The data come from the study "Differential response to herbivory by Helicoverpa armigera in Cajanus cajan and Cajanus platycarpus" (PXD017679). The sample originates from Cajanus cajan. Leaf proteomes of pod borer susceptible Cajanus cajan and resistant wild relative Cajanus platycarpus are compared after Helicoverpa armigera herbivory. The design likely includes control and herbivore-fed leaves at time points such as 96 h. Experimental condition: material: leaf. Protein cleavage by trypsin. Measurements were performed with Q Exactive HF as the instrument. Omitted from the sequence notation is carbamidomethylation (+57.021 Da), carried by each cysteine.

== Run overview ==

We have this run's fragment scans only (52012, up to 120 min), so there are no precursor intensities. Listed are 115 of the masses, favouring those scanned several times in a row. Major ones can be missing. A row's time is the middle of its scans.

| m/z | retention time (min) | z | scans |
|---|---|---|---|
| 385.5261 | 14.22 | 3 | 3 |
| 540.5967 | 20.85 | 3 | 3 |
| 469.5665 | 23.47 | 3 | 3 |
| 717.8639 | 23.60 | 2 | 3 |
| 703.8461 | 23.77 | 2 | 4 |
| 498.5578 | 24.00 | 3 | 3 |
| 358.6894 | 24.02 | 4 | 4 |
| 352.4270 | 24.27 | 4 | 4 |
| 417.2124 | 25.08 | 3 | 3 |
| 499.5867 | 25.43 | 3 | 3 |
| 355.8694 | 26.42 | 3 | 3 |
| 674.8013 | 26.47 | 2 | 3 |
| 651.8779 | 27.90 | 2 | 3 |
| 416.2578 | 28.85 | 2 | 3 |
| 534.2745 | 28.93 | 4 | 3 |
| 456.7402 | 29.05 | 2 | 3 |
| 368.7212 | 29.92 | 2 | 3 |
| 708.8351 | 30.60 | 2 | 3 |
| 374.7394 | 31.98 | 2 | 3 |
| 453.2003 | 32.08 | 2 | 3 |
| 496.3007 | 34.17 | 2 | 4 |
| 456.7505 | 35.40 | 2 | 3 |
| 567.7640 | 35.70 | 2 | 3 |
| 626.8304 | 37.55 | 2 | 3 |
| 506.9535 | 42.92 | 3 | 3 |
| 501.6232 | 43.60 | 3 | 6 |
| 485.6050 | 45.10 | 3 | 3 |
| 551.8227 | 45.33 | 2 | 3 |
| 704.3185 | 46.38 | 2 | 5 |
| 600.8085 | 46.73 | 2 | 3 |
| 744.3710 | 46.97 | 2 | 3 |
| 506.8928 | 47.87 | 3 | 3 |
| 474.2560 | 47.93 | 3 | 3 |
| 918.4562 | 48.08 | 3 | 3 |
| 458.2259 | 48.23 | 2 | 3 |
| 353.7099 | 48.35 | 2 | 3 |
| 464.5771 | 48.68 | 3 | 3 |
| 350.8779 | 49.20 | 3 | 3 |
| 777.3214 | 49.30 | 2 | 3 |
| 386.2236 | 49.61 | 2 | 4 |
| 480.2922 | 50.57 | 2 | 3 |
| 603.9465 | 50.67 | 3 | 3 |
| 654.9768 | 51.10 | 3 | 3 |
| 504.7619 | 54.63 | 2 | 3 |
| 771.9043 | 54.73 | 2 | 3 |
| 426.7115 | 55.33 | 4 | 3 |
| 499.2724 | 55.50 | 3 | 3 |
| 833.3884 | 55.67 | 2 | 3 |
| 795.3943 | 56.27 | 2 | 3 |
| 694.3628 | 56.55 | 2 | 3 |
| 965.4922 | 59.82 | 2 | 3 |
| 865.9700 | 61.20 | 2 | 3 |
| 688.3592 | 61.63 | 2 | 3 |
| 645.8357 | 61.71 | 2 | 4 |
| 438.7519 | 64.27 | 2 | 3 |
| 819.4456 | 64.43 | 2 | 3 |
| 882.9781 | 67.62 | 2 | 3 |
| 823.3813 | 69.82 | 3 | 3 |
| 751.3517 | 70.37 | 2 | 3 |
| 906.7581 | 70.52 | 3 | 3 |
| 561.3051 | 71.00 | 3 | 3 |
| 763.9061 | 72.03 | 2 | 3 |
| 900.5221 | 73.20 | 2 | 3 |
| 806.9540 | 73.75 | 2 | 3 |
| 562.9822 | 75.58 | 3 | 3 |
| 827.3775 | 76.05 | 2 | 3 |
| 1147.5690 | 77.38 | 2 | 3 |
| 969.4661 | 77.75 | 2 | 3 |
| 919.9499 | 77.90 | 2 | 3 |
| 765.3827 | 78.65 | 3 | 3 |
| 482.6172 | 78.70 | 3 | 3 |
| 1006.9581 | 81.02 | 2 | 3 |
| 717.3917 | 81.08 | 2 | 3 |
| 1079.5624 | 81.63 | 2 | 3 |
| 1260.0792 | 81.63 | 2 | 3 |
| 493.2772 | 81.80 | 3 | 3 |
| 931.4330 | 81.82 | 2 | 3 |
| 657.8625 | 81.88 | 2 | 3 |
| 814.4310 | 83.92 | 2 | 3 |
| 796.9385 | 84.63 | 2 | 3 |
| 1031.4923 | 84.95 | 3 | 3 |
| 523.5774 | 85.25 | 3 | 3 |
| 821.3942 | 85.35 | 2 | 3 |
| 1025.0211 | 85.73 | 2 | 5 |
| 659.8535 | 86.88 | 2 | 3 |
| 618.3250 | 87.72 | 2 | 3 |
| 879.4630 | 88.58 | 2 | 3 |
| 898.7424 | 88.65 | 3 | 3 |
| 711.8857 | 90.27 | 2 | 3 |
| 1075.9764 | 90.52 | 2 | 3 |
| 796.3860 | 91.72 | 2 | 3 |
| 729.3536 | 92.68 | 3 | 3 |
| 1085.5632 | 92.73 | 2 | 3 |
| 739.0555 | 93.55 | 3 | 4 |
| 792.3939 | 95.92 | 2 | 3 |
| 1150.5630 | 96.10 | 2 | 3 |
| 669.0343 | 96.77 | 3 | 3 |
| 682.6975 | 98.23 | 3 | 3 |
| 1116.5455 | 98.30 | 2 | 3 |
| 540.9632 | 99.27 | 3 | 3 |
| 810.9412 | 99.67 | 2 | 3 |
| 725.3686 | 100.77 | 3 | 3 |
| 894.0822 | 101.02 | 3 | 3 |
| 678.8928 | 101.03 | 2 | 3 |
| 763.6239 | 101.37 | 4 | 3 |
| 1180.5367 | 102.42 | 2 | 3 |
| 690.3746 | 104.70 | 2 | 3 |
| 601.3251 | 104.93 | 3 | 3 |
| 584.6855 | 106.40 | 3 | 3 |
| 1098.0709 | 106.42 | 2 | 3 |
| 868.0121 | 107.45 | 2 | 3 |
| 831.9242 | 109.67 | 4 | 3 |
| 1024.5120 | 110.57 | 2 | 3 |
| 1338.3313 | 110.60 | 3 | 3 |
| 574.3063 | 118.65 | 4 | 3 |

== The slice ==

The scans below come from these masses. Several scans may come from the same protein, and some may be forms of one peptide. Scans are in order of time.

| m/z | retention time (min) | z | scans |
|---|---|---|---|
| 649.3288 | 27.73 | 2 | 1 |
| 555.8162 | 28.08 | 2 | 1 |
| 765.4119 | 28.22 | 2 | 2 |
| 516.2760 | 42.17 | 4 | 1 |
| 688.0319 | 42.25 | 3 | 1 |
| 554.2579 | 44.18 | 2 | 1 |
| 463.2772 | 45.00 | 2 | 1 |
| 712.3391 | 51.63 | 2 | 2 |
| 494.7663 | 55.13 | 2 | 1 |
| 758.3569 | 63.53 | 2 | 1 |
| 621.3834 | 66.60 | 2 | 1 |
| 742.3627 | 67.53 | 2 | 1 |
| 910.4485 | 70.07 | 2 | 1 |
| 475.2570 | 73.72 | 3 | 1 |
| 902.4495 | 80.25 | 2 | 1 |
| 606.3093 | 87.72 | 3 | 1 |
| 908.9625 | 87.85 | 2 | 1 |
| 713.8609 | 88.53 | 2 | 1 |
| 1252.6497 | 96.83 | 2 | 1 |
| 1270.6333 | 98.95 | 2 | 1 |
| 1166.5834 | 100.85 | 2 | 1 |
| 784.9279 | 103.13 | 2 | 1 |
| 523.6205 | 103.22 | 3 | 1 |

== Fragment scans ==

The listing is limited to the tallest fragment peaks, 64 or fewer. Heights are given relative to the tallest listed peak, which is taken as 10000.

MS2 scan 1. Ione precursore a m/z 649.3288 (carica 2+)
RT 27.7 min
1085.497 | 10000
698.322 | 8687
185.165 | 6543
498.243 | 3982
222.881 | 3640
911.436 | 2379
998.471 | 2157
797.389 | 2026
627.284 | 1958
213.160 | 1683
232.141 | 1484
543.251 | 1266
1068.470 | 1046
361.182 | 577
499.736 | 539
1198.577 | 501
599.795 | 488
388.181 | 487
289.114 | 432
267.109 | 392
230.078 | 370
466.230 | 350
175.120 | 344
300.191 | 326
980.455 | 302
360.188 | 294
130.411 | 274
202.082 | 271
Peaks accounted for: {"175.120": "y1", "185.165": "a2", "202.082": "SN internal", "213.160": "b2", "232.141": "y2", "267.109": "EH internal", "289.114": "SSN internal", "300.191": "b3", "361.182": "y3", "388.181": "SSNV internal", "498.243": "y4", "499.736": "y9++", "543.251": "y10++", "599.795": "y11++", "627.284": "y5", "698.322": "y6", "797.389": "y7", "911.436": "y8", "980.455": "y9-H2O", "998.471": "y9", "1068.470": "y10-NH3", "1085.497": "y10", "1198.577": "y11"}
Peptide call: VLSSNVAEHEGR, near certain
Source protein: PsbP C-terminal domain-containing protein (KK1_009132, A0A151TSA0)

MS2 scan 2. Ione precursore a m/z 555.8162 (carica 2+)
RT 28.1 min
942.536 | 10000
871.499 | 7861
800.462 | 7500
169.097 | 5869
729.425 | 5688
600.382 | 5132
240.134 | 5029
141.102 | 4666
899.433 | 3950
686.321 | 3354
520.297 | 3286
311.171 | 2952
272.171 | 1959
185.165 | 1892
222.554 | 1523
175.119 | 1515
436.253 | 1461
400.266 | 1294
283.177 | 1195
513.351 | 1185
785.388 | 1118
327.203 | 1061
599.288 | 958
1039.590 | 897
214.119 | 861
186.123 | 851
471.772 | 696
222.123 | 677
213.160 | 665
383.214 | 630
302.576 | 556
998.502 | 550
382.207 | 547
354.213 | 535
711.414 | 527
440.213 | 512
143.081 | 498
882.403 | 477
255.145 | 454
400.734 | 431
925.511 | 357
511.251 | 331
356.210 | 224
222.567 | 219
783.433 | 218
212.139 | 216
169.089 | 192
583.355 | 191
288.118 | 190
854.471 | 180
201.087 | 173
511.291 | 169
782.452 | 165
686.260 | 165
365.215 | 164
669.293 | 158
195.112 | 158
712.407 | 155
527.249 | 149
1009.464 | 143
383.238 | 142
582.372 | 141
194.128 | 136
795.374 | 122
Peaks accounted for: {"141.102": "a2", "143.081": "AA internal", "169.097": "b2", "175.119": "y1", "201.087": "AE internal", "212.139": "a3", "214.119": "AAA internal", "222.123": "b3-H2O", "240.134": "b3", "255.145": "y2-NH3", "272.171": "y2", "283.177": "a4", "288.118": "AES internal", "311.171": "b4", "354.213": "a5", "356.210": "y6-H2O++", "365.215": "y6++", "382.207": "b5", "383.238": "y3-NH3", "400.266": "y3", "400.734": "y7++", "436.253": "y8++", "440.213": "PAAAE internal", "471.772": "y9++", "511.251": "b6", "511.291": "y10-H2O++", "513.351": "y4", "520.297": "y10++", "527.249": "PAAAES internal", "582.372": "y5-H2O", "583.355": "y5-NH3", "600.382": "y5", "711.414": "y6-H2O", "729.425": "y6", "782.452": "y7-H2O", "783.433": "y7-NH3", "800.462": "y7", "854.471": "y8-NH3", "871.499": "y8", "925.511": "y9-NH3", "942.536": "y9", "1039.590": "y10"}
Peptide call: APAAAESIKPR, near certain
Source protein: Acetyl-CoA acetyltransferase, cytosolic 1 (KK1_030204, A0A151RZY3)
Likely interfering peptide: IVNVSSEAHR [z=2] - b2 213.160, b3 327.203, y3 383.214, y5 599.288, y6 686.321, y7 785.388, y8 899.433, y9 998.502

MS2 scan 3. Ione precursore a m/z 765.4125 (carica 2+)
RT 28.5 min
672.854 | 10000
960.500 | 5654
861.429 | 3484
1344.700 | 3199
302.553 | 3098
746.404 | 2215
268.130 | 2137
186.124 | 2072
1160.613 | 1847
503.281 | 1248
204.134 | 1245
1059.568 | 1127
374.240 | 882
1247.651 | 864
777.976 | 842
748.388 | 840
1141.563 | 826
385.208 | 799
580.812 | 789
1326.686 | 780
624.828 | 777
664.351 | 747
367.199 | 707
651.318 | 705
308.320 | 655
Peaks accounted for: {"186.124": "b2", "204.134": "y2", "374.240": "y4", "385.208": "PSTV internal", "503.281": "y5", "580.812": "y11++", "672.854": "y13++", "746.404": "y7", "861.429": "y8", "960.500": "y9", "1059.568": "y10", "1160.613": "y11", "1247.651": "y12", "1326.686": "b13", "1344.700": "y13"}
Peptide call: GKPSTVVDKDEGLGK, near certain
Source protein: Acetyl-CoA acetyltransferase, cytosolic 1 (KK1_030204, A0A151RZY3)

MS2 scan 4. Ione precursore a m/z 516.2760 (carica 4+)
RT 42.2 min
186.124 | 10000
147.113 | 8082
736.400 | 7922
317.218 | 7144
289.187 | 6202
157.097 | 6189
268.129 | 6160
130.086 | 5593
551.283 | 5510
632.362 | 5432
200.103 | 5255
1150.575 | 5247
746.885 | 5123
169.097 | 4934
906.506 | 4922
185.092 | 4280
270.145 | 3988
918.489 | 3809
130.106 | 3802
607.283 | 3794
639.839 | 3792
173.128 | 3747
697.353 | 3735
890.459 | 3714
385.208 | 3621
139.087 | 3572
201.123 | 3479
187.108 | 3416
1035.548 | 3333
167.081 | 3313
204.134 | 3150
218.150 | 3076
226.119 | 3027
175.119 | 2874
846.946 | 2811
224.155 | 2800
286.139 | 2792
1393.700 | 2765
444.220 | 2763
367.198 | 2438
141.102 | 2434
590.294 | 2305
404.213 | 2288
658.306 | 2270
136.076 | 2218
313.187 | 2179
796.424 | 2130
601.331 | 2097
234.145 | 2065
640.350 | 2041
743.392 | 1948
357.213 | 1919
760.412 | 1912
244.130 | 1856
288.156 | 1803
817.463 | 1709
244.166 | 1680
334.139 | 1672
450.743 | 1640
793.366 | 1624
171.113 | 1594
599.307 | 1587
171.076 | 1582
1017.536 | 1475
Against scan 3, this peptide measures about 532.26 Da heavier. Recurring here: scan 3's b2. Shifted by that mass, divided by the ion's charge: scan 3's y2 to 736.400 (y7 here), y4 to 906.506 (y9 here), y5 to 1035.548 (y10 here), y8 to 1393.700 (y13 here), y11++ to 846.946 (y16++ here).
Peaks accounted for: {"130.086": "y1-NH3", "147.113": "y1", "157.097": "PS-CO internal", "167.081": "PS-H2O internal", "169.097": "b2-NH3", "171.113": "GL internal", "185.092": "PS internal", "186.124": "b2", "201.123": "y2-NH3", "218.150": "y2", "244.130": "DK internal", "268.129": "PST-H2O internal", "270.145": "STV-H2O internal", "286.139": "PST internal", "288.156": "STV internal", "289.187": "y3", "313.187": "KPS internal", "334.139": "FDA internal", "385.208": "PSTV internal", "404.213": "y4", "551.283": "y5", "599.307": "PSTVVD internal", "639.839": "y12++", "697.353": "y13++", "736.400": "y7", "746.885": "y14++", "796.424": "y15++", "846.946": "y16++", "890.459": "y17++", "906.506": "y9", "1017.536": "y10-H2O", "1035.548": "y10", "1150.575": "y11", "1393.700": "y13"}
Peptide call: GKPSTVVDKDEGLGKFDAAK, near certain
Source protein: Acetyl-CoA acetyltransferase, cytosolic 1 (KK1_030204, A0A151RZY3)

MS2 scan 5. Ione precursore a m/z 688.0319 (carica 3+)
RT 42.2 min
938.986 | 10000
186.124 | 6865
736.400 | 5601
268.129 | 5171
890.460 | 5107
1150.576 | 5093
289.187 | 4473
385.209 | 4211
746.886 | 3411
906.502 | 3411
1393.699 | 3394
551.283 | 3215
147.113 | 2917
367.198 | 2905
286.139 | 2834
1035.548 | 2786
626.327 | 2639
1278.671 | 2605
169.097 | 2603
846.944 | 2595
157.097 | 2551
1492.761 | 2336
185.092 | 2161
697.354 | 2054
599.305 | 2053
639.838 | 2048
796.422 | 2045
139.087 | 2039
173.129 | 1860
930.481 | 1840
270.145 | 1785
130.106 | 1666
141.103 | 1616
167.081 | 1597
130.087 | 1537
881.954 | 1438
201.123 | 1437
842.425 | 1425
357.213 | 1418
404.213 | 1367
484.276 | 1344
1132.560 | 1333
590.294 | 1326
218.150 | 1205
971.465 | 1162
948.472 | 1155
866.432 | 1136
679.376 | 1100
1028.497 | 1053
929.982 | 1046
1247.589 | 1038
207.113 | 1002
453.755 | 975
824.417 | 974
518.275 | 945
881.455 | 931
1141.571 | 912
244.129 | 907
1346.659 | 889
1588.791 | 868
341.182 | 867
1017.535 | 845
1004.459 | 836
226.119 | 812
Same neutral mass as scan 4, at another charge and at about the same time. Shared peaks include that scan's y11, y12++, y13, y13++, y14++, y15++, y16++ and y17++.
Peaks accounted for: {"130.087": "y1-NH3", "147.113": "y1", "157.097": "PS-CO internal", "167.081": "PS-H2O internal", "169.097": "b2-NH3", "185.092": "PS internal", "186.124": "b2", "201.123": "y2-NH3", "218.150": "y2", "244.129": "DK internal", "268.129": "PST-H2O internal", "286.139": "PST internal", "289.187": "y3", "385.209": "PSTV internal", "404.213": "y4", "453.755": "y9++", "484.276": "PSTVV internal", "518.275": "y10++", "551.283": "y5", "599.305": "PSTVVD internal", "626.327": "y18+++", "639.838": "y12++", "679.376": "y6", "697.354": "y13++", "736.400": "y7", "746.886": "y14++", "796.422": "y15++", "846.944": "y16++", "881.455": "y17-H2O++", "881.954": "y17-NH3++", "890.460": "y17++", "906.502": "y9", "929.982": "y18-H2O++", "930.481": "y18-NH3++", "938.986": "y18++", "1017.535": "y10-H2O", "1035.548": "y10", "1132.560": "y11-H2O", "1150.576": "y11", "1278.671": "y12", "1393.699": "y13", "1492.761": "y14"}
Peptide call: GKPSTVVDKDEGLGKFDAAK, near certain
Source protein: Acetyl-CoA acetyltransferase, cytosolic 1 (KK1_030204, A0A151RZY3)

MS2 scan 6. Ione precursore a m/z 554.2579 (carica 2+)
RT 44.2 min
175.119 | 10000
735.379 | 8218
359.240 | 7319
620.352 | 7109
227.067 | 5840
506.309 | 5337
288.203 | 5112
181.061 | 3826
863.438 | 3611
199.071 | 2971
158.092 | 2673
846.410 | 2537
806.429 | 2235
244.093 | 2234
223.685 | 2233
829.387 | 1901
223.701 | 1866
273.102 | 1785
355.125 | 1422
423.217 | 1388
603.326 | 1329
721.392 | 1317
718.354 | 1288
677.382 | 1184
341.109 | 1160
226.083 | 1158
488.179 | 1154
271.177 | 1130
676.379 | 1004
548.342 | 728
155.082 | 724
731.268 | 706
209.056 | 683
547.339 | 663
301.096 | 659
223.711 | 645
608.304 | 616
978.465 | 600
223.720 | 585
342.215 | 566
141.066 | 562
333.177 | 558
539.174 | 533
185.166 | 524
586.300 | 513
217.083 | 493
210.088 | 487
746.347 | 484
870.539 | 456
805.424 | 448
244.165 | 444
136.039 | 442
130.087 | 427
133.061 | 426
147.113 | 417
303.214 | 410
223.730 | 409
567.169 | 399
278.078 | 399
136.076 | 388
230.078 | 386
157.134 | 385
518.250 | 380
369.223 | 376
Peaks accounted for: {"158.092": "y1-NH3", "175.119": "y1", "217.083": "a2", "227.067": "b2-H2O", "230.078": "DN internal", "244.093": "DQ internal", "271.177": "y2-NH3", "288.203": "y2", "342.215": "y3-NH3", "355.125": "b3-H2O", "359.240": "y3", "423.217": "y7-H2O++", "506.309": "y4", "603.326": "y5-NH3", "620.352": "y5", "718.354": "y6-NH3", "731.268": "b6-H2O", "735.379": "y6", "846.410": "y7-NH3", "863.438": "y7", "978.465": "y8"}
Peptide call: EDQDNFAIR, near certain
Source protein: Acetyl-CoA acetyltransferase, cytosolic 1 (KK1_030204, A0A151RZY3)

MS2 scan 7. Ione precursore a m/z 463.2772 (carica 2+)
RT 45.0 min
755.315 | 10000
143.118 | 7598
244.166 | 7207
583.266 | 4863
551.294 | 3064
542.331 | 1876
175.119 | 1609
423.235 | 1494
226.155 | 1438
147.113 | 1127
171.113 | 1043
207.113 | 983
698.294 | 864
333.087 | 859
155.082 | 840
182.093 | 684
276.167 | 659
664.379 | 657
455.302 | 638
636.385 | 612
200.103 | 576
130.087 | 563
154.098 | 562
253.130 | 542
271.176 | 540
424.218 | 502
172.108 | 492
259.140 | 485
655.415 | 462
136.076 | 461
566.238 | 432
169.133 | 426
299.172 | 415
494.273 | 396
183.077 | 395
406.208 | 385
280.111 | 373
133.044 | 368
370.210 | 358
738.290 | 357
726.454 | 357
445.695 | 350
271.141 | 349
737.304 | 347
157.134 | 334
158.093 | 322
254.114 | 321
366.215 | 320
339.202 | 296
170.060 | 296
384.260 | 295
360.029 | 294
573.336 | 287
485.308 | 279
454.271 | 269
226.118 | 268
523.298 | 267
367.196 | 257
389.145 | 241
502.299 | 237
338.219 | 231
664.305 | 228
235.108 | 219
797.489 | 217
Peaks accounted for: {"130.087": "y1-NH3", "147.113": "y1", "172.108": "a2", "182.093": "b2-H2O", "183.077": "b2-NH3", "200.103": "b2", "226.155": "y2-H2O", "244.166": "y2", "253.130": "b3-H2O", "254.114": "b3-NH3", "271.141": "b3", "299.172": "LGAG internal", "339.202": "AGIP internal", "366.215": "b4-H2O", "367.196": "b4-NH3", "423.235": "b5-H2O", "424.218": "b5-NH3", "454.271": "parent-H2O++", "485.308": "y5", "494.273": "b6-H2O", "542.331": "y6", "551.294": "b7-H2O", "655.415": "y7", "664.379": "b8-H2O", "726.454": "y8", "797.489": "y9"}
Peptide call: QAALGAGIPK, near certain
Source protein: Acetyl-CoA acetyltransferase, cytosolic 1 (KK1_030204, A0A151RZY3)

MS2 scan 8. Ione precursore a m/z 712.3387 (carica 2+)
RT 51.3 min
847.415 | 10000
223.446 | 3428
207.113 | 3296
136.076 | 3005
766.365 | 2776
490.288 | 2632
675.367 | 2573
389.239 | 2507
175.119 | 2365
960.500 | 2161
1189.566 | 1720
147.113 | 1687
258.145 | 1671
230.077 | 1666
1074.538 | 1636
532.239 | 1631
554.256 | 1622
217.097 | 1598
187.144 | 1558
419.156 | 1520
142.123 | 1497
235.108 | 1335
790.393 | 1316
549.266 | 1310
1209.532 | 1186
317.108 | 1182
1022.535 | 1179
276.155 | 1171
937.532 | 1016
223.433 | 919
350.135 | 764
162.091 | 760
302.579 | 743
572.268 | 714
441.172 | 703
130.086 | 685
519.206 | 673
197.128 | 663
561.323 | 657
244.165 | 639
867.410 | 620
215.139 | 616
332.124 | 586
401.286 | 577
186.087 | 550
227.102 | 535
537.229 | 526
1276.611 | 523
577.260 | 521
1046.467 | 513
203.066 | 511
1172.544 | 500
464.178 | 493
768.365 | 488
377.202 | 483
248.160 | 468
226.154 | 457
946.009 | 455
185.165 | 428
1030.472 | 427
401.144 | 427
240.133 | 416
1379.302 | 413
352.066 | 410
Peaks accounted for: {"130.086": "y1-NH3", "147.113": "y1", "186.087": "NA internal", "187.144": "TI-CO internal", "197.128": "TI-H2O internal", "203.066": "SD internal", "207.113": "a2", "215.139": "TI internal", "217.097": "b2-H2O", "230.077": "DN internal", "235.108": "b2", "258.145": "y2-H2O", "276.155": "y2", "317.108": "SDN internal", "332.124": "b3-H2O", "350.135": "b3", "389.239": "y3", "464.178": "b4", "490.288": "y4", "549.266": "a5", "561.323": "y5", "577.260": "b5", "675.367": "y6", "790.393": "y7", "847.415": "y8", "960.500": "y9", "1074.538": "y10", "1172.544": "y11-NH3", "1189.566": "y11", "1276.611": "y12"}
Peptide call: FSDNLGDNATIEK, near certain
Source protein: PsbP C-terminal domain-containing protein (KK1_009132, A0A151TSA0)

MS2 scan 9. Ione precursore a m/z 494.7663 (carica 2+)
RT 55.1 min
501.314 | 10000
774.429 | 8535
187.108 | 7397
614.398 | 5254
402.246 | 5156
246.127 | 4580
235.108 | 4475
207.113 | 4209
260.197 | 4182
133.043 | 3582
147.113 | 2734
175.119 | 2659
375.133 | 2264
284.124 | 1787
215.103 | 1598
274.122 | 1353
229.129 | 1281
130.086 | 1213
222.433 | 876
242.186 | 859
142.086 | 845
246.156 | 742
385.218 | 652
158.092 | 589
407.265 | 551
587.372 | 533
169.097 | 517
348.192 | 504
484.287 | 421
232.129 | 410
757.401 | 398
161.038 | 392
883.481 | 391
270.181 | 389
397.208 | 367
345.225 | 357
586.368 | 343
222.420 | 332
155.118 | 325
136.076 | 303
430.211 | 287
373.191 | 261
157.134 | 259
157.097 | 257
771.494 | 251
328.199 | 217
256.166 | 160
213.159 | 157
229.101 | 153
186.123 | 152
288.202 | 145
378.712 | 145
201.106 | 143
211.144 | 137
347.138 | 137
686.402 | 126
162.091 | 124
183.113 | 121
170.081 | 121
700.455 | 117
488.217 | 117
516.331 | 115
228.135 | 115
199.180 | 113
Peaks accounted for: {"133.043": "imm. C(cam)", "157.097": "VG internal", "158.092": "y1-NH3", "175.119": "y1", "187.108": "a2", "213.159": "IV internal", "215.103": "b2", "228.135": "GVA internal", "229.129": "y2-NH3", "246.127": "CI-CO internal", "246.156": "y2", "256.166": "VGV internal", "270.181": "IVG internal", "274.122": "CI internal", "328.199": "y3-NH3", "345.225": "y3", "347.138": "a3", "373.191": "VCI internal", "375.133": "b3", "385.218": "y4-NH3", "402.246": "y4", "430.211": "CIVG internal", "484.287": "y5-NH3", "488.217": "b4", "501.314": "y5", "614.398": "y6", "757.401": "y7-NH3", "774.429": "y7"}
Peptide call: DVCIVGVAR, near certain
Source protein: Acetyl-CoA acetyltransferase, cytosolic 1 (KK1_030204, A0A151RZY3)

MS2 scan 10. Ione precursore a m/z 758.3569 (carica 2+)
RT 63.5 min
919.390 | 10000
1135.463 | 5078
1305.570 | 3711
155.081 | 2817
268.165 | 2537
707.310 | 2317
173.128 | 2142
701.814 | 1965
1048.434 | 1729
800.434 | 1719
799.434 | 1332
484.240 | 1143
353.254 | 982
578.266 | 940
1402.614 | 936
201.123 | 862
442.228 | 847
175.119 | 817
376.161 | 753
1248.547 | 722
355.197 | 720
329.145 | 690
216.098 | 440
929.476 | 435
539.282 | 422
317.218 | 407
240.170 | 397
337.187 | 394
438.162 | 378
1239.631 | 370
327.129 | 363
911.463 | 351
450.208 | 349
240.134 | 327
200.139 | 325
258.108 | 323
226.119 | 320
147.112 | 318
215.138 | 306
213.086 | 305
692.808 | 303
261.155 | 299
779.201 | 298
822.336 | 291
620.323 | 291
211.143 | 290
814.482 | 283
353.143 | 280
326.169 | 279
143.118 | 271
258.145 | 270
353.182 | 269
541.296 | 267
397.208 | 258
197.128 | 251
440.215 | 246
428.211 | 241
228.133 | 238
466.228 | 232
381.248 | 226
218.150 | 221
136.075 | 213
Peaks accounted for: {"155.081": "PG internal", "173.128": "LS-CO internal", "175.119": "y1", "201.123": "LS internal", "211.143": "b2", "213.086": "PD internal", "240.134": "GLS-H2O internal", "240.170": "a3", "258.108": "EQ internal", "258.145": "GLS internal", "268.165": "b3", "353.254": "a4", "355.197": "PGLS internal", "376.161": "y2-NH3", "381.248": "b4", "450.208": "y3", "484.240": "PGLSE internal", "578.266": "y4", "692.808": "y12-H2O++", "701.814": "y12++", "707.310": "y5", "822.336": "y6", "919.390": "y7", "1048.434": "y8", "1135.463": "y9", "1248.547": "y10", "1305.570": "y11", "1402.614": "y12"}
Peptide call: IPGLSEPDEQGW[Dioxidation]R, very likely
Source protein: PsbP C-terminal domain-containing protein (KK1_009132, A0A151TSA0)

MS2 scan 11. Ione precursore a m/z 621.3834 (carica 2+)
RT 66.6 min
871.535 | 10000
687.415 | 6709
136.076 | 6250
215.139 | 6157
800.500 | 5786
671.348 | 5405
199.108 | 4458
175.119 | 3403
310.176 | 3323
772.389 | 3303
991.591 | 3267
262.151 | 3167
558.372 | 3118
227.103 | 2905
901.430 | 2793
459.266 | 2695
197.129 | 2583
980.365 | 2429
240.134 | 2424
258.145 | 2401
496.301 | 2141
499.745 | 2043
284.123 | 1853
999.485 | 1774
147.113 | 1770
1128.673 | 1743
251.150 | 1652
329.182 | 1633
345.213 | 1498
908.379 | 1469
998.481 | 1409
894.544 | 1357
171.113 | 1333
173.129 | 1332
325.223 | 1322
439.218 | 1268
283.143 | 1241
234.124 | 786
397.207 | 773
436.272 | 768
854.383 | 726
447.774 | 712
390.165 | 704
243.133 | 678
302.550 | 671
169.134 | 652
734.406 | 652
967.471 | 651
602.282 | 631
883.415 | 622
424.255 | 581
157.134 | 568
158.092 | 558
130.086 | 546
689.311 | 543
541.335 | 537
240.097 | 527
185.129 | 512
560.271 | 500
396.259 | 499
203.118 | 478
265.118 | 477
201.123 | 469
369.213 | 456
Peaks accounted for: {"158.092": "y1-NH3", "171.113": "b2", "175.119": "y1", "240.134": "b3-H2O", "258.145": "b3", "329.182": "GSIA internal", "424.255": "b5-H2O", "436.272": "y8++", "558.372": "y5", "687.415": "y6", "800.500": "y7", "871.535": "y8", "1128.673": "y11"}
Peptide call: LGSIAIEAALKR, near certain
Source protein: Acetyl-CoA acetyltransferase, cytosolic 1 (KK1_030204, A0A151RZY3)

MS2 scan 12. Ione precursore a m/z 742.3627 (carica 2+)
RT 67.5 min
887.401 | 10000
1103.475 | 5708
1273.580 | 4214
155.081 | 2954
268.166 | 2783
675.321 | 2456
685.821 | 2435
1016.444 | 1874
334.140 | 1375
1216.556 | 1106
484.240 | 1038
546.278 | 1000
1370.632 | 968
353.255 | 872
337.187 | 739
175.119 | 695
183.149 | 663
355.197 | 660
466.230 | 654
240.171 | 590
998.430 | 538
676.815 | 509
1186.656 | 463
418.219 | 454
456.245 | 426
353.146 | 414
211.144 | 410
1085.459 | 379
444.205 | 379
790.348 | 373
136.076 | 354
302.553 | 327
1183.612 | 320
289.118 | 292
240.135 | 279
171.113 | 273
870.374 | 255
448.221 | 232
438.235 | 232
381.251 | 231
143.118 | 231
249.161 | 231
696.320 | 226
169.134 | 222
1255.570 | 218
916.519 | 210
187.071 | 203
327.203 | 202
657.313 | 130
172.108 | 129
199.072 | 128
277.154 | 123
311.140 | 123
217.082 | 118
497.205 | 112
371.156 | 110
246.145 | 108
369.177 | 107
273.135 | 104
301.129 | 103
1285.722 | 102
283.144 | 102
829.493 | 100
Against scan 10, the neutral mass is about 31.99 Da lighter. The peaks in common include scan 10's b2, b3, b4 and y1. Moved by the same mass: that scan's y3 to 418.219, y4 to 546.278, y5 to 675.321, y6 to 790.348, y7 to 887.401.
Peaks accounted for: {"143.118": "GL-CO internal", "155.081": "PG internal", "171.113": "GL internal", "175.119": "y1", "183.149": "a2", "199.072": "SE-H2O internal", "211.144": "b2", "217.082": "SE internal", "240.171": "a3", "268.166": "b3", "353.255": "a4", "355.197": "PGLS internal", "381.251": "b4", "418.219": "y3", "444.205": "y7++", "484.240": "PGLSE internal", "546.278": "y4", "657.313": "y5-H2O", "675.321": "y5", "676.815": "y12-H2O++", "685.821": "y12++", "790.348": "y6", "870.374": "y7-NH3", "887.401": "y7", "998.430": "y8-H2O", "1016.444": "y8", "1085.459": "y9-H2O", "1103.475": "y9", "1216.556": "y10", "1255.570": "y11-H2O", "1273.580": "y11", "1370.632": "y12"}
Peptide call: IPGLSEPDEQGWR, near certain
Source protein: PsbP C-terminal domain-containing protein (KK1_009132, A0A151TSA0)

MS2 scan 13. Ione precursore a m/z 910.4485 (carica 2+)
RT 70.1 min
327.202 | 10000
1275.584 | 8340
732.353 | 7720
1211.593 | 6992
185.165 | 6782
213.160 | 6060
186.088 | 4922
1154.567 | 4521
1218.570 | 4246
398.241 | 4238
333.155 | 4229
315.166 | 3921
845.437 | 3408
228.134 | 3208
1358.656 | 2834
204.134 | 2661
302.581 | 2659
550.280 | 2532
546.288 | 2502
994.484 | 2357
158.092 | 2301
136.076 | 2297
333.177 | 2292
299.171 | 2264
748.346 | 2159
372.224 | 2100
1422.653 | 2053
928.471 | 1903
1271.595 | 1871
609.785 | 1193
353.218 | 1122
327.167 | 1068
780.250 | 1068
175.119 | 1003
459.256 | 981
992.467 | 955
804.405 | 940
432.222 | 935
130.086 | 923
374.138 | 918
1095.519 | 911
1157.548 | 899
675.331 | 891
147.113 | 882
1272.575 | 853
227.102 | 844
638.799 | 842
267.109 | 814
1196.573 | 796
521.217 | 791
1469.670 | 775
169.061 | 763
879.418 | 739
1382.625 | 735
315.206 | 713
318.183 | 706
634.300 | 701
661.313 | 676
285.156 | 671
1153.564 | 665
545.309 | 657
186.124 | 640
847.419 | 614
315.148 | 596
Peaks accounted for: {"130.086": "y1-NH3", "147.113": "y1", "158.092": "NA-CO internal", "185.165": "a2", "186.088": "NA internal", "186.124": "y2-H2O", "204.134": "y2", "213.160": "b2", "227.102": "PE internal", "228.134": "IN internal", "299.171": "INA internal", "315.166": "y3-H2O", "327.202": "b3", "333.155": "NAF internal", "333.177": "y3", "374.138": "PEM[Oxidation] internal", "398.241": "b4", "545.309": "b5", "546.288": "y5", "609.785": "y11++", "675.331": "y6", "732.353": "y7", "845.437": "y8", "928.471": "y9-CH4SO", "992.467": "y9", "1154.567": "y11-CH4SO", "1211.593": "y12-CH4SO", "1218.570": "y11", "1275.584": "y12", "1358.656": "y13-CH4SO", "1422.653": "y13"}
Peptide call: VINAFGPEM[Oxidation]IGENVEGK, near certain
Source protein: PsbP C-terminal domain-containing protein (KK1_009132, A0A151TSA0)

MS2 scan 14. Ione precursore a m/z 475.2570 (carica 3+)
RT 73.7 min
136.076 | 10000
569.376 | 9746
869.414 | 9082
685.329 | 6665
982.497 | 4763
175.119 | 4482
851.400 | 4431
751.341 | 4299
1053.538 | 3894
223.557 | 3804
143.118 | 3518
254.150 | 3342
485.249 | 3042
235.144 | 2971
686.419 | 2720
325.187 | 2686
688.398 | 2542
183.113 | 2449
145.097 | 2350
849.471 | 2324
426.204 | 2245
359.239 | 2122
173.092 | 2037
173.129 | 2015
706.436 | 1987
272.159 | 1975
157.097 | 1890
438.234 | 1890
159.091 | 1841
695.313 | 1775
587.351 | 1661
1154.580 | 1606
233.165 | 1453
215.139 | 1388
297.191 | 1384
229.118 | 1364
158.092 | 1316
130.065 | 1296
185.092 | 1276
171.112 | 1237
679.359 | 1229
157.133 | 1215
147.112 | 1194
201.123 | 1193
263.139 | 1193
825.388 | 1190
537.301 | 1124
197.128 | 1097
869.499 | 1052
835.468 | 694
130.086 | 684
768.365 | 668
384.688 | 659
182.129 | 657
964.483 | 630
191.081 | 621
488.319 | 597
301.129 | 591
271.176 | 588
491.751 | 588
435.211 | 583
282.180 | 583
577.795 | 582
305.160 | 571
Peaks accounted for: -
Peptide call: none found

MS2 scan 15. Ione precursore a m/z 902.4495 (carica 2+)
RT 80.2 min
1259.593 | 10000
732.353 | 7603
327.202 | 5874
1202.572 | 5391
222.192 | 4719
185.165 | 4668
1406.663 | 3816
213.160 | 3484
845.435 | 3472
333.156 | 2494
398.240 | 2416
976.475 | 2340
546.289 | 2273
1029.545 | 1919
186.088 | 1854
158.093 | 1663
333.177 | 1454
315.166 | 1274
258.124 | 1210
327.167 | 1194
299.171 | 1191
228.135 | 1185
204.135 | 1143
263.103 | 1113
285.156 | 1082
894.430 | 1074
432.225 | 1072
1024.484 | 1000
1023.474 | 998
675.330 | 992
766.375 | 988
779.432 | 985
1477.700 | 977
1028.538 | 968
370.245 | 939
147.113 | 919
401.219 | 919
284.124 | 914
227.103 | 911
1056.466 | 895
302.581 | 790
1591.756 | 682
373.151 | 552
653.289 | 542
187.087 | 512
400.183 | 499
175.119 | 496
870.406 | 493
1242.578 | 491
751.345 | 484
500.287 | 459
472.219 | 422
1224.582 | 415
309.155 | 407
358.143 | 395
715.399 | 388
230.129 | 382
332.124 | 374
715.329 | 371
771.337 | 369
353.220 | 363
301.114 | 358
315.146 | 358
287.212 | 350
Relative to scan 13, this peptide measures about 16.00 Da lighter. Recurring here: scan 13's b4, y1, y2, y3, y5, y6, y7 and y8. Moved by the same mass: scan 13's y9 to 976.475, y11 to 1202.572, y12 to 1259.593, y13 to 1406.663.
Peaks accounted for: {"147.113": "y1", "158.093": "NA-CO internal", "185.165": "a2", "186.088": "NA internal", "204.135": "y2", "213.160": "b2", "227.103": "PE internal", "228.135": "IN internal", "284.124": "GPE internal", "299.171": "INA internal", "301.114": "GEN internal", "315.166": "y3-H2O", "327.202": "b3", "333.156": "NAF internal", "333.177": "y3", "358.143": "PEM internal", "370.245": "a4", "398.240": "b4", "400.183": "GENV internal", "546.289": "y5", "675.330": "y6", "715.329": "y7-NH3", "732.353": "y7", "845.435": "y8", "976.475": "y9", "1202.572": "y11", "1242.578": "y12-NH3", "1259.593": "y12", "1406.663": "y13", "1477.700": "y14", "1591.756": "y15"}
Peptide call: VINAFGPEMIGENVEGK, near certain
Source protein: PsbP C-terminal domain-containing protein (KK1_009132, A0A151TSA0)

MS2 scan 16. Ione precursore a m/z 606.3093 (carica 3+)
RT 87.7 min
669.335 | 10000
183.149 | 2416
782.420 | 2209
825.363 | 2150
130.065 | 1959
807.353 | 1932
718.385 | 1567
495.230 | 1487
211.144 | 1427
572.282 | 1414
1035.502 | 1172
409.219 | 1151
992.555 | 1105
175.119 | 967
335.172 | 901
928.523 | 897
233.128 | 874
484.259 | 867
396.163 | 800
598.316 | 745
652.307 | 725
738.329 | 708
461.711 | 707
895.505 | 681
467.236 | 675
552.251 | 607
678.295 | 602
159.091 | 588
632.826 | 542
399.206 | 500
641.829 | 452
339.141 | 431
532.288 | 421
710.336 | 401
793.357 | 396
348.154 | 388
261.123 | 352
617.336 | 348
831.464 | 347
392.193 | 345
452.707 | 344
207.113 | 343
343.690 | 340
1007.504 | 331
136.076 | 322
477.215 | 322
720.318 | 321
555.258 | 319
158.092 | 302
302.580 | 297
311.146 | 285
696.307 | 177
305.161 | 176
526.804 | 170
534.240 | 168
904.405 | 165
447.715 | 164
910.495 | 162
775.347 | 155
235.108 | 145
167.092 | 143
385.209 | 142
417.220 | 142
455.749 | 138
Peaks accounted for: {"136.076": "imm. Y", "158.092": "y1-NH3", "159.091": "imm. W", "175.119": "y1", "183.149": "PI-CO internal", "207.113": "SF-CO internal", "211.144": "PI internal", "233.128": "PY-CO internal", "235.108": "SF internal", "261.123": "PY internal", "305.161": "y2-NH3", "311.146": "a4", "335.172": "y5++", "339.141": "b4", "348.154": "PYS internal", "392.193": "y3-NH3", "396.163": "b5", "409.219": "y3", "452.707": "b10-H2O++", "461.711": "b10++", "467.236": "a6", "477.215": "b6-H2O", "495.230": "b6", "534.240": "b7-H2O", "552.251": "b7", "555.258": "y4-NH3", "572.282": "y4", "652.307": "y5-NH3", "669.335": "y5", "710.336": "a8", "720.318": "b8-H2O", "738.329": "b8", "782.420": "y6", "807.353": "b9-H2O", "825.363": "b9", "895.505": "y7", "904.405": "b10-H2O", "992.555": "y8", "1007.504": "a11", "1035.502": "b11"}
Peptide call: SGGHGVGWSPIIPYSFR, near certain
Source protein: PsbP C-terminal domain-containing protein (KK1_009132, A0A151TSA0)
Likely interfering peptide: RLFDHQLGLDSLTPITSIQNR [z=4] - y3 417.220, b4 532.288, y5 617.336, y6 718.385, y7 831.464, y8 928.523

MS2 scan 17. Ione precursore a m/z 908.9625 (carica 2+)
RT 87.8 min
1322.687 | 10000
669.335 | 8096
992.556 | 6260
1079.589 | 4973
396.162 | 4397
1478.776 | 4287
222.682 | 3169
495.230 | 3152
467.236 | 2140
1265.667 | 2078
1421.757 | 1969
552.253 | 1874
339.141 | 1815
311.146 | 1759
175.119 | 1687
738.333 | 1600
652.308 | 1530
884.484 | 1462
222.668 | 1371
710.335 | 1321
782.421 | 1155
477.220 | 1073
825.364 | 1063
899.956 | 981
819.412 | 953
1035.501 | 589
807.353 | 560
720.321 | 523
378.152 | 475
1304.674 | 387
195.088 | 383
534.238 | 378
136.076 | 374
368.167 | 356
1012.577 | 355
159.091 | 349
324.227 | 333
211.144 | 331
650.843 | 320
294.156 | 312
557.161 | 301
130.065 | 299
Same neutral mass as scan 16, in a different charge state and at about the same time. Recurring here: scan 16's b7, b8, b9, b11, y1, y5, y6 and y8.
Peaks accounted for: {"136.076": "imm. Y", "159.091": "imm. W", "175.119": "y1", "195.088": "GH internal", "211.144": "PI internal", "294.156": "HGV internal", "311.146": "a4", "324.227": "PII internal", "339.141": "b4", "368.167": "a5", "378.152": "b5-H2O", "396.162": "b5", "467.236": "a6", "477.220": "b6-H2O", "495.230": "b6", "534.238": "b7-H2O", "552.253": "b7", "652.308": "y5-NH3", "669.335": "y5", "710.335": "a8", "720.321": "b8-H2O", "738.333": "b8", "782.421": "y6", "807.353": "b9-H2O", "825.364": "b9", "899.956": "parent-H2O++", "992.556": "y8", "1035.501": "b11", "1079.589": "y9", "1265.667": "y10", "1304.674": "y11-H2O", "1322.687": "y11", "1421.757": "y12", "1478.776": "y13"}
Peptide call: SGGHGVGWSPIIPYSFR, near certain
Source protein: PsbP C-terminal domain-containing protein (KK1_009132, A0A151TSA0)

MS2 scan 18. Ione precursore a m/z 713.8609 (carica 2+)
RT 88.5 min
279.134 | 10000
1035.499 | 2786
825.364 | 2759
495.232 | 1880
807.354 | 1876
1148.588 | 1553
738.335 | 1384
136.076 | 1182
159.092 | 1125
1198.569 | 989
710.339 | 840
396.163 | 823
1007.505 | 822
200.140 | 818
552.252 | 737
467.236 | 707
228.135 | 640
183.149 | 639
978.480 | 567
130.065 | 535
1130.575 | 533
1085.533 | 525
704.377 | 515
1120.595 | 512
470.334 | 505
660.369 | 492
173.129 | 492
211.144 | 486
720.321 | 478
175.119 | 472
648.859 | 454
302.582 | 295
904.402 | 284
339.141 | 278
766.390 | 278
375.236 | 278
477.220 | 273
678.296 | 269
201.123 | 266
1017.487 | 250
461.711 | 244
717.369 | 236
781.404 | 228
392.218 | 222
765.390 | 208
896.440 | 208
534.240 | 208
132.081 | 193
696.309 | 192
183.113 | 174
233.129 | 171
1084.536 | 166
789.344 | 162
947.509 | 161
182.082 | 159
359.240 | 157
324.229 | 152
Against scan 16, this peptide measures about 390.20 Da lighter. The peaks in common include that scan's b4, b5, b6, b7, b8, b9, b10++ and b11. Shifted by that mass: scan 16's y4 to 182.082 (y1 here), y5 to 279.134 (y2 here), y6 to 392.218 (y3 here).
Peaks accounted for: {"136.076": "imm. Y", "159.092": "imm. W", "182.082": "y1", "183.149": "PI-CO internal", "211.144": "PI internal", "279.134": "y2", "324.229": "PII internal", "339.141": "b4", "392.218": "y3", "396.163": "b5", "461.711": "b10++", "467.236": "a6", "477.220": "b6-H2O", "495.232": "b6", "534.240": "b7-H2O", "552.252": "b7", "710.339": "a8", "720.321": "b8-H2O", "738.335": "b8", "807.354": "b9-H2O", "825.364": "b9", "904.402": "b10-H2O", "1007.505": "a11", "1017.487": "b11-H2O", "1035.499": "b11", "1120.595": "a12", "1130.575": "b12-H2O", "1148.588": "b12"}
Peptide call: SGGHGVGWSPIIPY, near certain
Source protein: PsbP C-terminal domain-containing protein (KK1_009132, A0A151TSA0)

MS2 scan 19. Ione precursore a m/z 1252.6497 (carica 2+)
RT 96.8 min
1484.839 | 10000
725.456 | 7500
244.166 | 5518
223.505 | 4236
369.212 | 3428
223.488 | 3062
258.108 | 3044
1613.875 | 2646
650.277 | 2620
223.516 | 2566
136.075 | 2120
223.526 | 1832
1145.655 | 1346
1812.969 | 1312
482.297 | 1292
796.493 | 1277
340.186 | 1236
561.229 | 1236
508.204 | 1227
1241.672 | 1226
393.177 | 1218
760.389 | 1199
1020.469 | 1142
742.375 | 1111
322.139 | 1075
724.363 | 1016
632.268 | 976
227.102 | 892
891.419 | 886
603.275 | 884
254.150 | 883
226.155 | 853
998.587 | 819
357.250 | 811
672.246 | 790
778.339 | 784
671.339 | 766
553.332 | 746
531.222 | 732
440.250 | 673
Peaks accounted for: {"136.075": "imm. Y", "226.155": "y2-H2O", "227.102": "EP internal", "244.166": "y2", "254.150": "b3-H2O", "258.108": "QE internal", "322.139": "TGY internal", "340.186": "PEL internal", "357.250": "y3", "369.212": "APSL internal", "393.177": "TGYA internal", "482.297": "PSLAI internal", "603.275": "b6-H2O", "725.456": "y7", "796.493": "y8", "891.419": "b9", "998.587": "y10", "1020.469": "b10", "1145.655": "y11", "1484.839": "y14", "1613.875": "y15", "1812.969": "y17"}
Peptide call: ITGYADAAQEPELFTTAPSLAIPK, very likely
Source protein: Acetyl-CoA acetyltransferase, cytosolic 1 (KK1_030204, A0A151RZY3)

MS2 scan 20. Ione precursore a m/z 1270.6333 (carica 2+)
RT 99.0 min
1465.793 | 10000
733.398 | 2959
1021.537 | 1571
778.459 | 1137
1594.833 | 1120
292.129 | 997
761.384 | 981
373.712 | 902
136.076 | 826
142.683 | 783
Peaks accounted for: {"136.076": "imm. Y", "292.129": "YQ internal", "733.398": "y14++", "761.384": "y8", "1021.537": "y10", "1465.793": "y14", "1594.833": "y15"}
Peptide call: TYYQFELEPPHIFITATAAGNR with an M+1 precursor, toss-up
Source protein: PsbP C-terminal domain-containing protein (KK1_009132, A0A151TSA0), if the peptide is right

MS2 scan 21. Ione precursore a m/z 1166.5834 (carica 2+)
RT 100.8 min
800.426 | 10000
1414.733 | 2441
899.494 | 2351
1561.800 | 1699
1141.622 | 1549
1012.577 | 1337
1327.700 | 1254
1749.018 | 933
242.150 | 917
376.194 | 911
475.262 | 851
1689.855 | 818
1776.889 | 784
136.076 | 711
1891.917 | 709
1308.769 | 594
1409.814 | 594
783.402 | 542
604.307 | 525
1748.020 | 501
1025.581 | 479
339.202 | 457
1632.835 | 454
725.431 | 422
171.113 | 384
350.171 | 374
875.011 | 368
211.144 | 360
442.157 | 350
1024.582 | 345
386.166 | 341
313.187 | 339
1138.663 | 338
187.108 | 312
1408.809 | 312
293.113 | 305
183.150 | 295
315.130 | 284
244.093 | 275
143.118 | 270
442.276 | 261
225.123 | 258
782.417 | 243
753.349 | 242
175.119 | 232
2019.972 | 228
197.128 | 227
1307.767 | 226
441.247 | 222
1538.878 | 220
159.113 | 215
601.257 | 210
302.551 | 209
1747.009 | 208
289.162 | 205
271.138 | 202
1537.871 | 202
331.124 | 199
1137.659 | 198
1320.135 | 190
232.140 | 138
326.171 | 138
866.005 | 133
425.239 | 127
Peaks accounted for: {"143.118": "a2", "159.113": "VS-CO internal", "171.113": "b2", "175.119": "y1", "187.108": "VS internal", "197.128": "VP internal", "232.140": "y2", "242.150": "b3", "244.093": "QD internal", "271.138": "AAQ internal", "289.162": "y3", "313.187": "b4", "315.130": "AQD internal", "326.171": "PVE internal", "331.124": "QDS internal", "376.194": "y4", "386.166": "AAQD internal", "425.239": "VPVE internal", "441.247": "b5", "475.262": "y5", "604.307": "y6", "753.349": "b9-H2O", "782.417": "y8-H2O", "783.402": "y8-NH3", "800.426": "y8", "899.494": "y9", "1012.577": "y10", "1141.622": "y11", "1327.700": "y12", "1414.733": "y13", "1561.800": "y14", "1632.835": "y15", "1689.855": "y16", "1776.889": "y17", "1891.917": "y18", "2019.972": "y19"}
Peptide call: GIAAQDSGAFSWEIVPVEVSGGR, near certain
Source protein: Acetyl-CoA acetyltransferase, cytosolic 1 (KK1_030204, A0A151RZY3)

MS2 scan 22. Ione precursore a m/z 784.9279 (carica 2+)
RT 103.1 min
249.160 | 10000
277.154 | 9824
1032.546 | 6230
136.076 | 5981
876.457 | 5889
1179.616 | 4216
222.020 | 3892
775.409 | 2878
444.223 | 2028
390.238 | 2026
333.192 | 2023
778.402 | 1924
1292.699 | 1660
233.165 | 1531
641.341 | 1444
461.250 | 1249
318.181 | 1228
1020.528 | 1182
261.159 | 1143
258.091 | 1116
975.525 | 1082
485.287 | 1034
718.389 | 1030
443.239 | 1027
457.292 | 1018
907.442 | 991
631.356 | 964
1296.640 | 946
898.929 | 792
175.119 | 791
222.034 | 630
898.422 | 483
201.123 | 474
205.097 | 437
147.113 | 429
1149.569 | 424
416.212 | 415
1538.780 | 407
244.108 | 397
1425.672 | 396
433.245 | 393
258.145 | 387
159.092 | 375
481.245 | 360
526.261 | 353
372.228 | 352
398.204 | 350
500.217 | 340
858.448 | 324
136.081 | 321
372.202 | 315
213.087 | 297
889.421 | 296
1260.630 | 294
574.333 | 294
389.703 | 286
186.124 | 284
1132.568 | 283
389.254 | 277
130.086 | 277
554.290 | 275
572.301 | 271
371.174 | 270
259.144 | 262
Peaks accounted for: {"130.086": "y1-NH3", "136.076": "imm. Y", "147.113": "y1", "159.092": "imm. W", "201.123": "VT internal", "205.097": "FG internal", "233.165": "LF-CO internal", "249.160": "a2", "258.145": "GVT internal", "259.144": "b2-H2O", "261.159": "LF internal", "277.154": "b2", "318.181": "LFG internal", "333.192": "y2", "372.228": "b3-H2O", "390.238": "b3", "443.239": "y3-H2O", "444.223": "y3-NH3", "461.250": "y3", "481.245": "YLFG internal", "574.333": "y4", "631.356": "y5", "718.389": "y6", "775.409": "y7", "858.448": "y8-H2O", "876.457": "y8", "975.525": "y9", "1032.546": "y10", "1179.616": "y11", "1292.699": "y12"}
Peptide call: LYLFGVTGSGLQWK, near certain
Source protein: PsbP C-terminal domain-containing protein (KK1_009132, A0A151TSA0)

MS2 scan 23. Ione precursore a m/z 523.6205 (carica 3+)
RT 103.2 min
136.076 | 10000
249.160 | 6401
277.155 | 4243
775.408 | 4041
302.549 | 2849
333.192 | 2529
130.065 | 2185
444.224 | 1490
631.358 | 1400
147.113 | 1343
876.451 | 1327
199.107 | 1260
The same neutral mass as scan 22, at another charge and at about the same time. Shared peaks include scan 22's b2, y1, y2, y5, y7 and y8.
Peaks accounted for: {"136.076": "imm. Y", "147.113": "y1", "249.160": "a2", "277.155": "b2", "333.192": "y2", "444.224": "y3-NH3", "631.358": "y5", "775.408": "y7", "876.451": "y8"}
Peptide call: LYLFGVTGSGLQWK, very likely
Source protein: PsbP C-terminal domain-containing protein (KK1_009132, A0A151TSA0)

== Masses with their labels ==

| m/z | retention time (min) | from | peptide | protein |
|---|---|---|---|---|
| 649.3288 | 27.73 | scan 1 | VLSSNVAEHEGR | PsbP C-terminal domain-containing protein (A0A151TSA0) |
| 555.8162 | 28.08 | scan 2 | APAAAESIKPR | Acetyl-CoA acetyltransferase, cytosolic 1 (A0A151RZY3) |
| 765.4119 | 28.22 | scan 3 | GKPSTVVDKDEGLGK | Acetyl-CoA acetyltransferase, cytosolic 1 (A0A151RZY3) |
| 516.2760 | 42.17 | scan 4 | GKPSTVVDKDEGLGKFDAAK | Acetyl-CoA acetyltransferase, cytosolic 1 (A0A151RZY3) |
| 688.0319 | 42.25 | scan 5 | GKPSTVVDKDEGLGKFDAAK | Acetyl-CoA acetyltransferase, cytosolic 1 (A0A151RZY3) |
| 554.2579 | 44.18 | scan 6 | EDQDNFAIR | Acetyl-CoA acetyltransferase, cytosolic 1 (A0A151RZY3) |
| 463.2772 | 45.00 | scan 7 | QAALGAGIPK | Acetyl-CoA acetyltransferase, cytosolic 1 (A0A151RZY3) |
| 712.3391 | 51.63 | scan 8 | FSDNLGDNATIEK | PsbP C-terminal domain-containing protein (A0A151TSA0) |
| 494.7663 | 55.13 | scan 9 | DVCIVGVAR | Acetyl-CoA acetyltransferase, cytosolic 1 (A0A151RZY3) |
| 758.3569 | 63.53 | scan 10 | IPGLSEPDEQGW[Dioxidation]R | PsbP C-terminal domain-containing protein (A0A151TSA0) |
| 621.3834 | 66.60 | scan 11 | LGSIAIEAALKR | Acetyl-CoA acetyltransferase, cytosolic 1 (A0A151RZY3) |
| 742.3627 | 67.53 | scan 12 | IPGLSEPDEQGWR | PsbP C-terminal domain-containing protein (A0A151TSA0) |
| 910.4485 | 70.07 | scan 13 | VINAFGPEM[Oxidation]IGENVEGK | PsbP C-terminal domain-containing protein (A0A151TSA0) |
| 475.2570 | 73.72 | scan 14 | unknown | - |
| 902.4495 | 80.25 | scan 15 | VINAFGPEMIGENVEGK | PsbP C-terminal domain-containing protein (A0A151TSA0) |
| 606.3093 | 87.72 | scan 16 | SGGHGVGWSPIIPYSFR | PsbP C-terminal domain-containing protein (A0A151TSA0) |
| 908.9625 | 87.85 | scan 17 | SGGHGVGWSPIIPYSFR | PsbP C-terminal domain-containing protein (A0A151TSA0) |
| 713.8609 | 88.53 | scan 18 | SGGHGVGWSPIIPY | PsbP C-terminal domain-containing protein (A0A151TSA0) |
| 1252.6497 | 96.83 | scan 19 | ITGYADAAQEPELFTTAPSLAIPK | Acetyl-CoA acetyltransferase, cytosolic 1 (A0A151RZY3) |
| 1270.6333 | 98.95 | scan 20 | TYYQFELEPPHIFITATAAGNR with an M+1 precursor (uncertain) | PsbP C-terminal domain-containing protein (A0A151TSA0), if the peptide is right |
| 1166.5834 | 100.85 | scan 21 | GIAAQDSGAFSWEIVPVEVSGGR | Acetyl-CoA acetyltransferase, cytosolic 1 (A0A151RZY3) |
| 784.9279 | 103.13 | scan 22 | LYLFGVTGSGLQWK | PsbP C-terminal domain-containing protein (A0A151TSA0) |
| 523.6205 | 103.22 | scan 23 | LYLFGVTGSGLQWK | PsbP C-terminal domain-containing protein (A0A151TSA0) |

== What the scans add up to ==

- Scans 1, 8, 10, 12, 13, 15, 16, 17, 18, 22 and 23: 7 peptides of PsbP C-terminal domain-containing protein (KK1_009132, A0A151TSA0). These scans cover residues 93-105, 114-130, 172-184, 191-219 and 242-255 of its 271 residues. Scan 20 may belong here too.
- Scans 2, 3, 4, 5, 6, 7, 9, 11, 19 and 21: 9 peptides of Acetyl-CoA acetyltransferase, cytosolic 1 (KK1_030204, A0A151RZY3). These scans cover residues 2-21, 39-50, 78-87, 183-191, 196-238 and 287-310 of its 404 residues.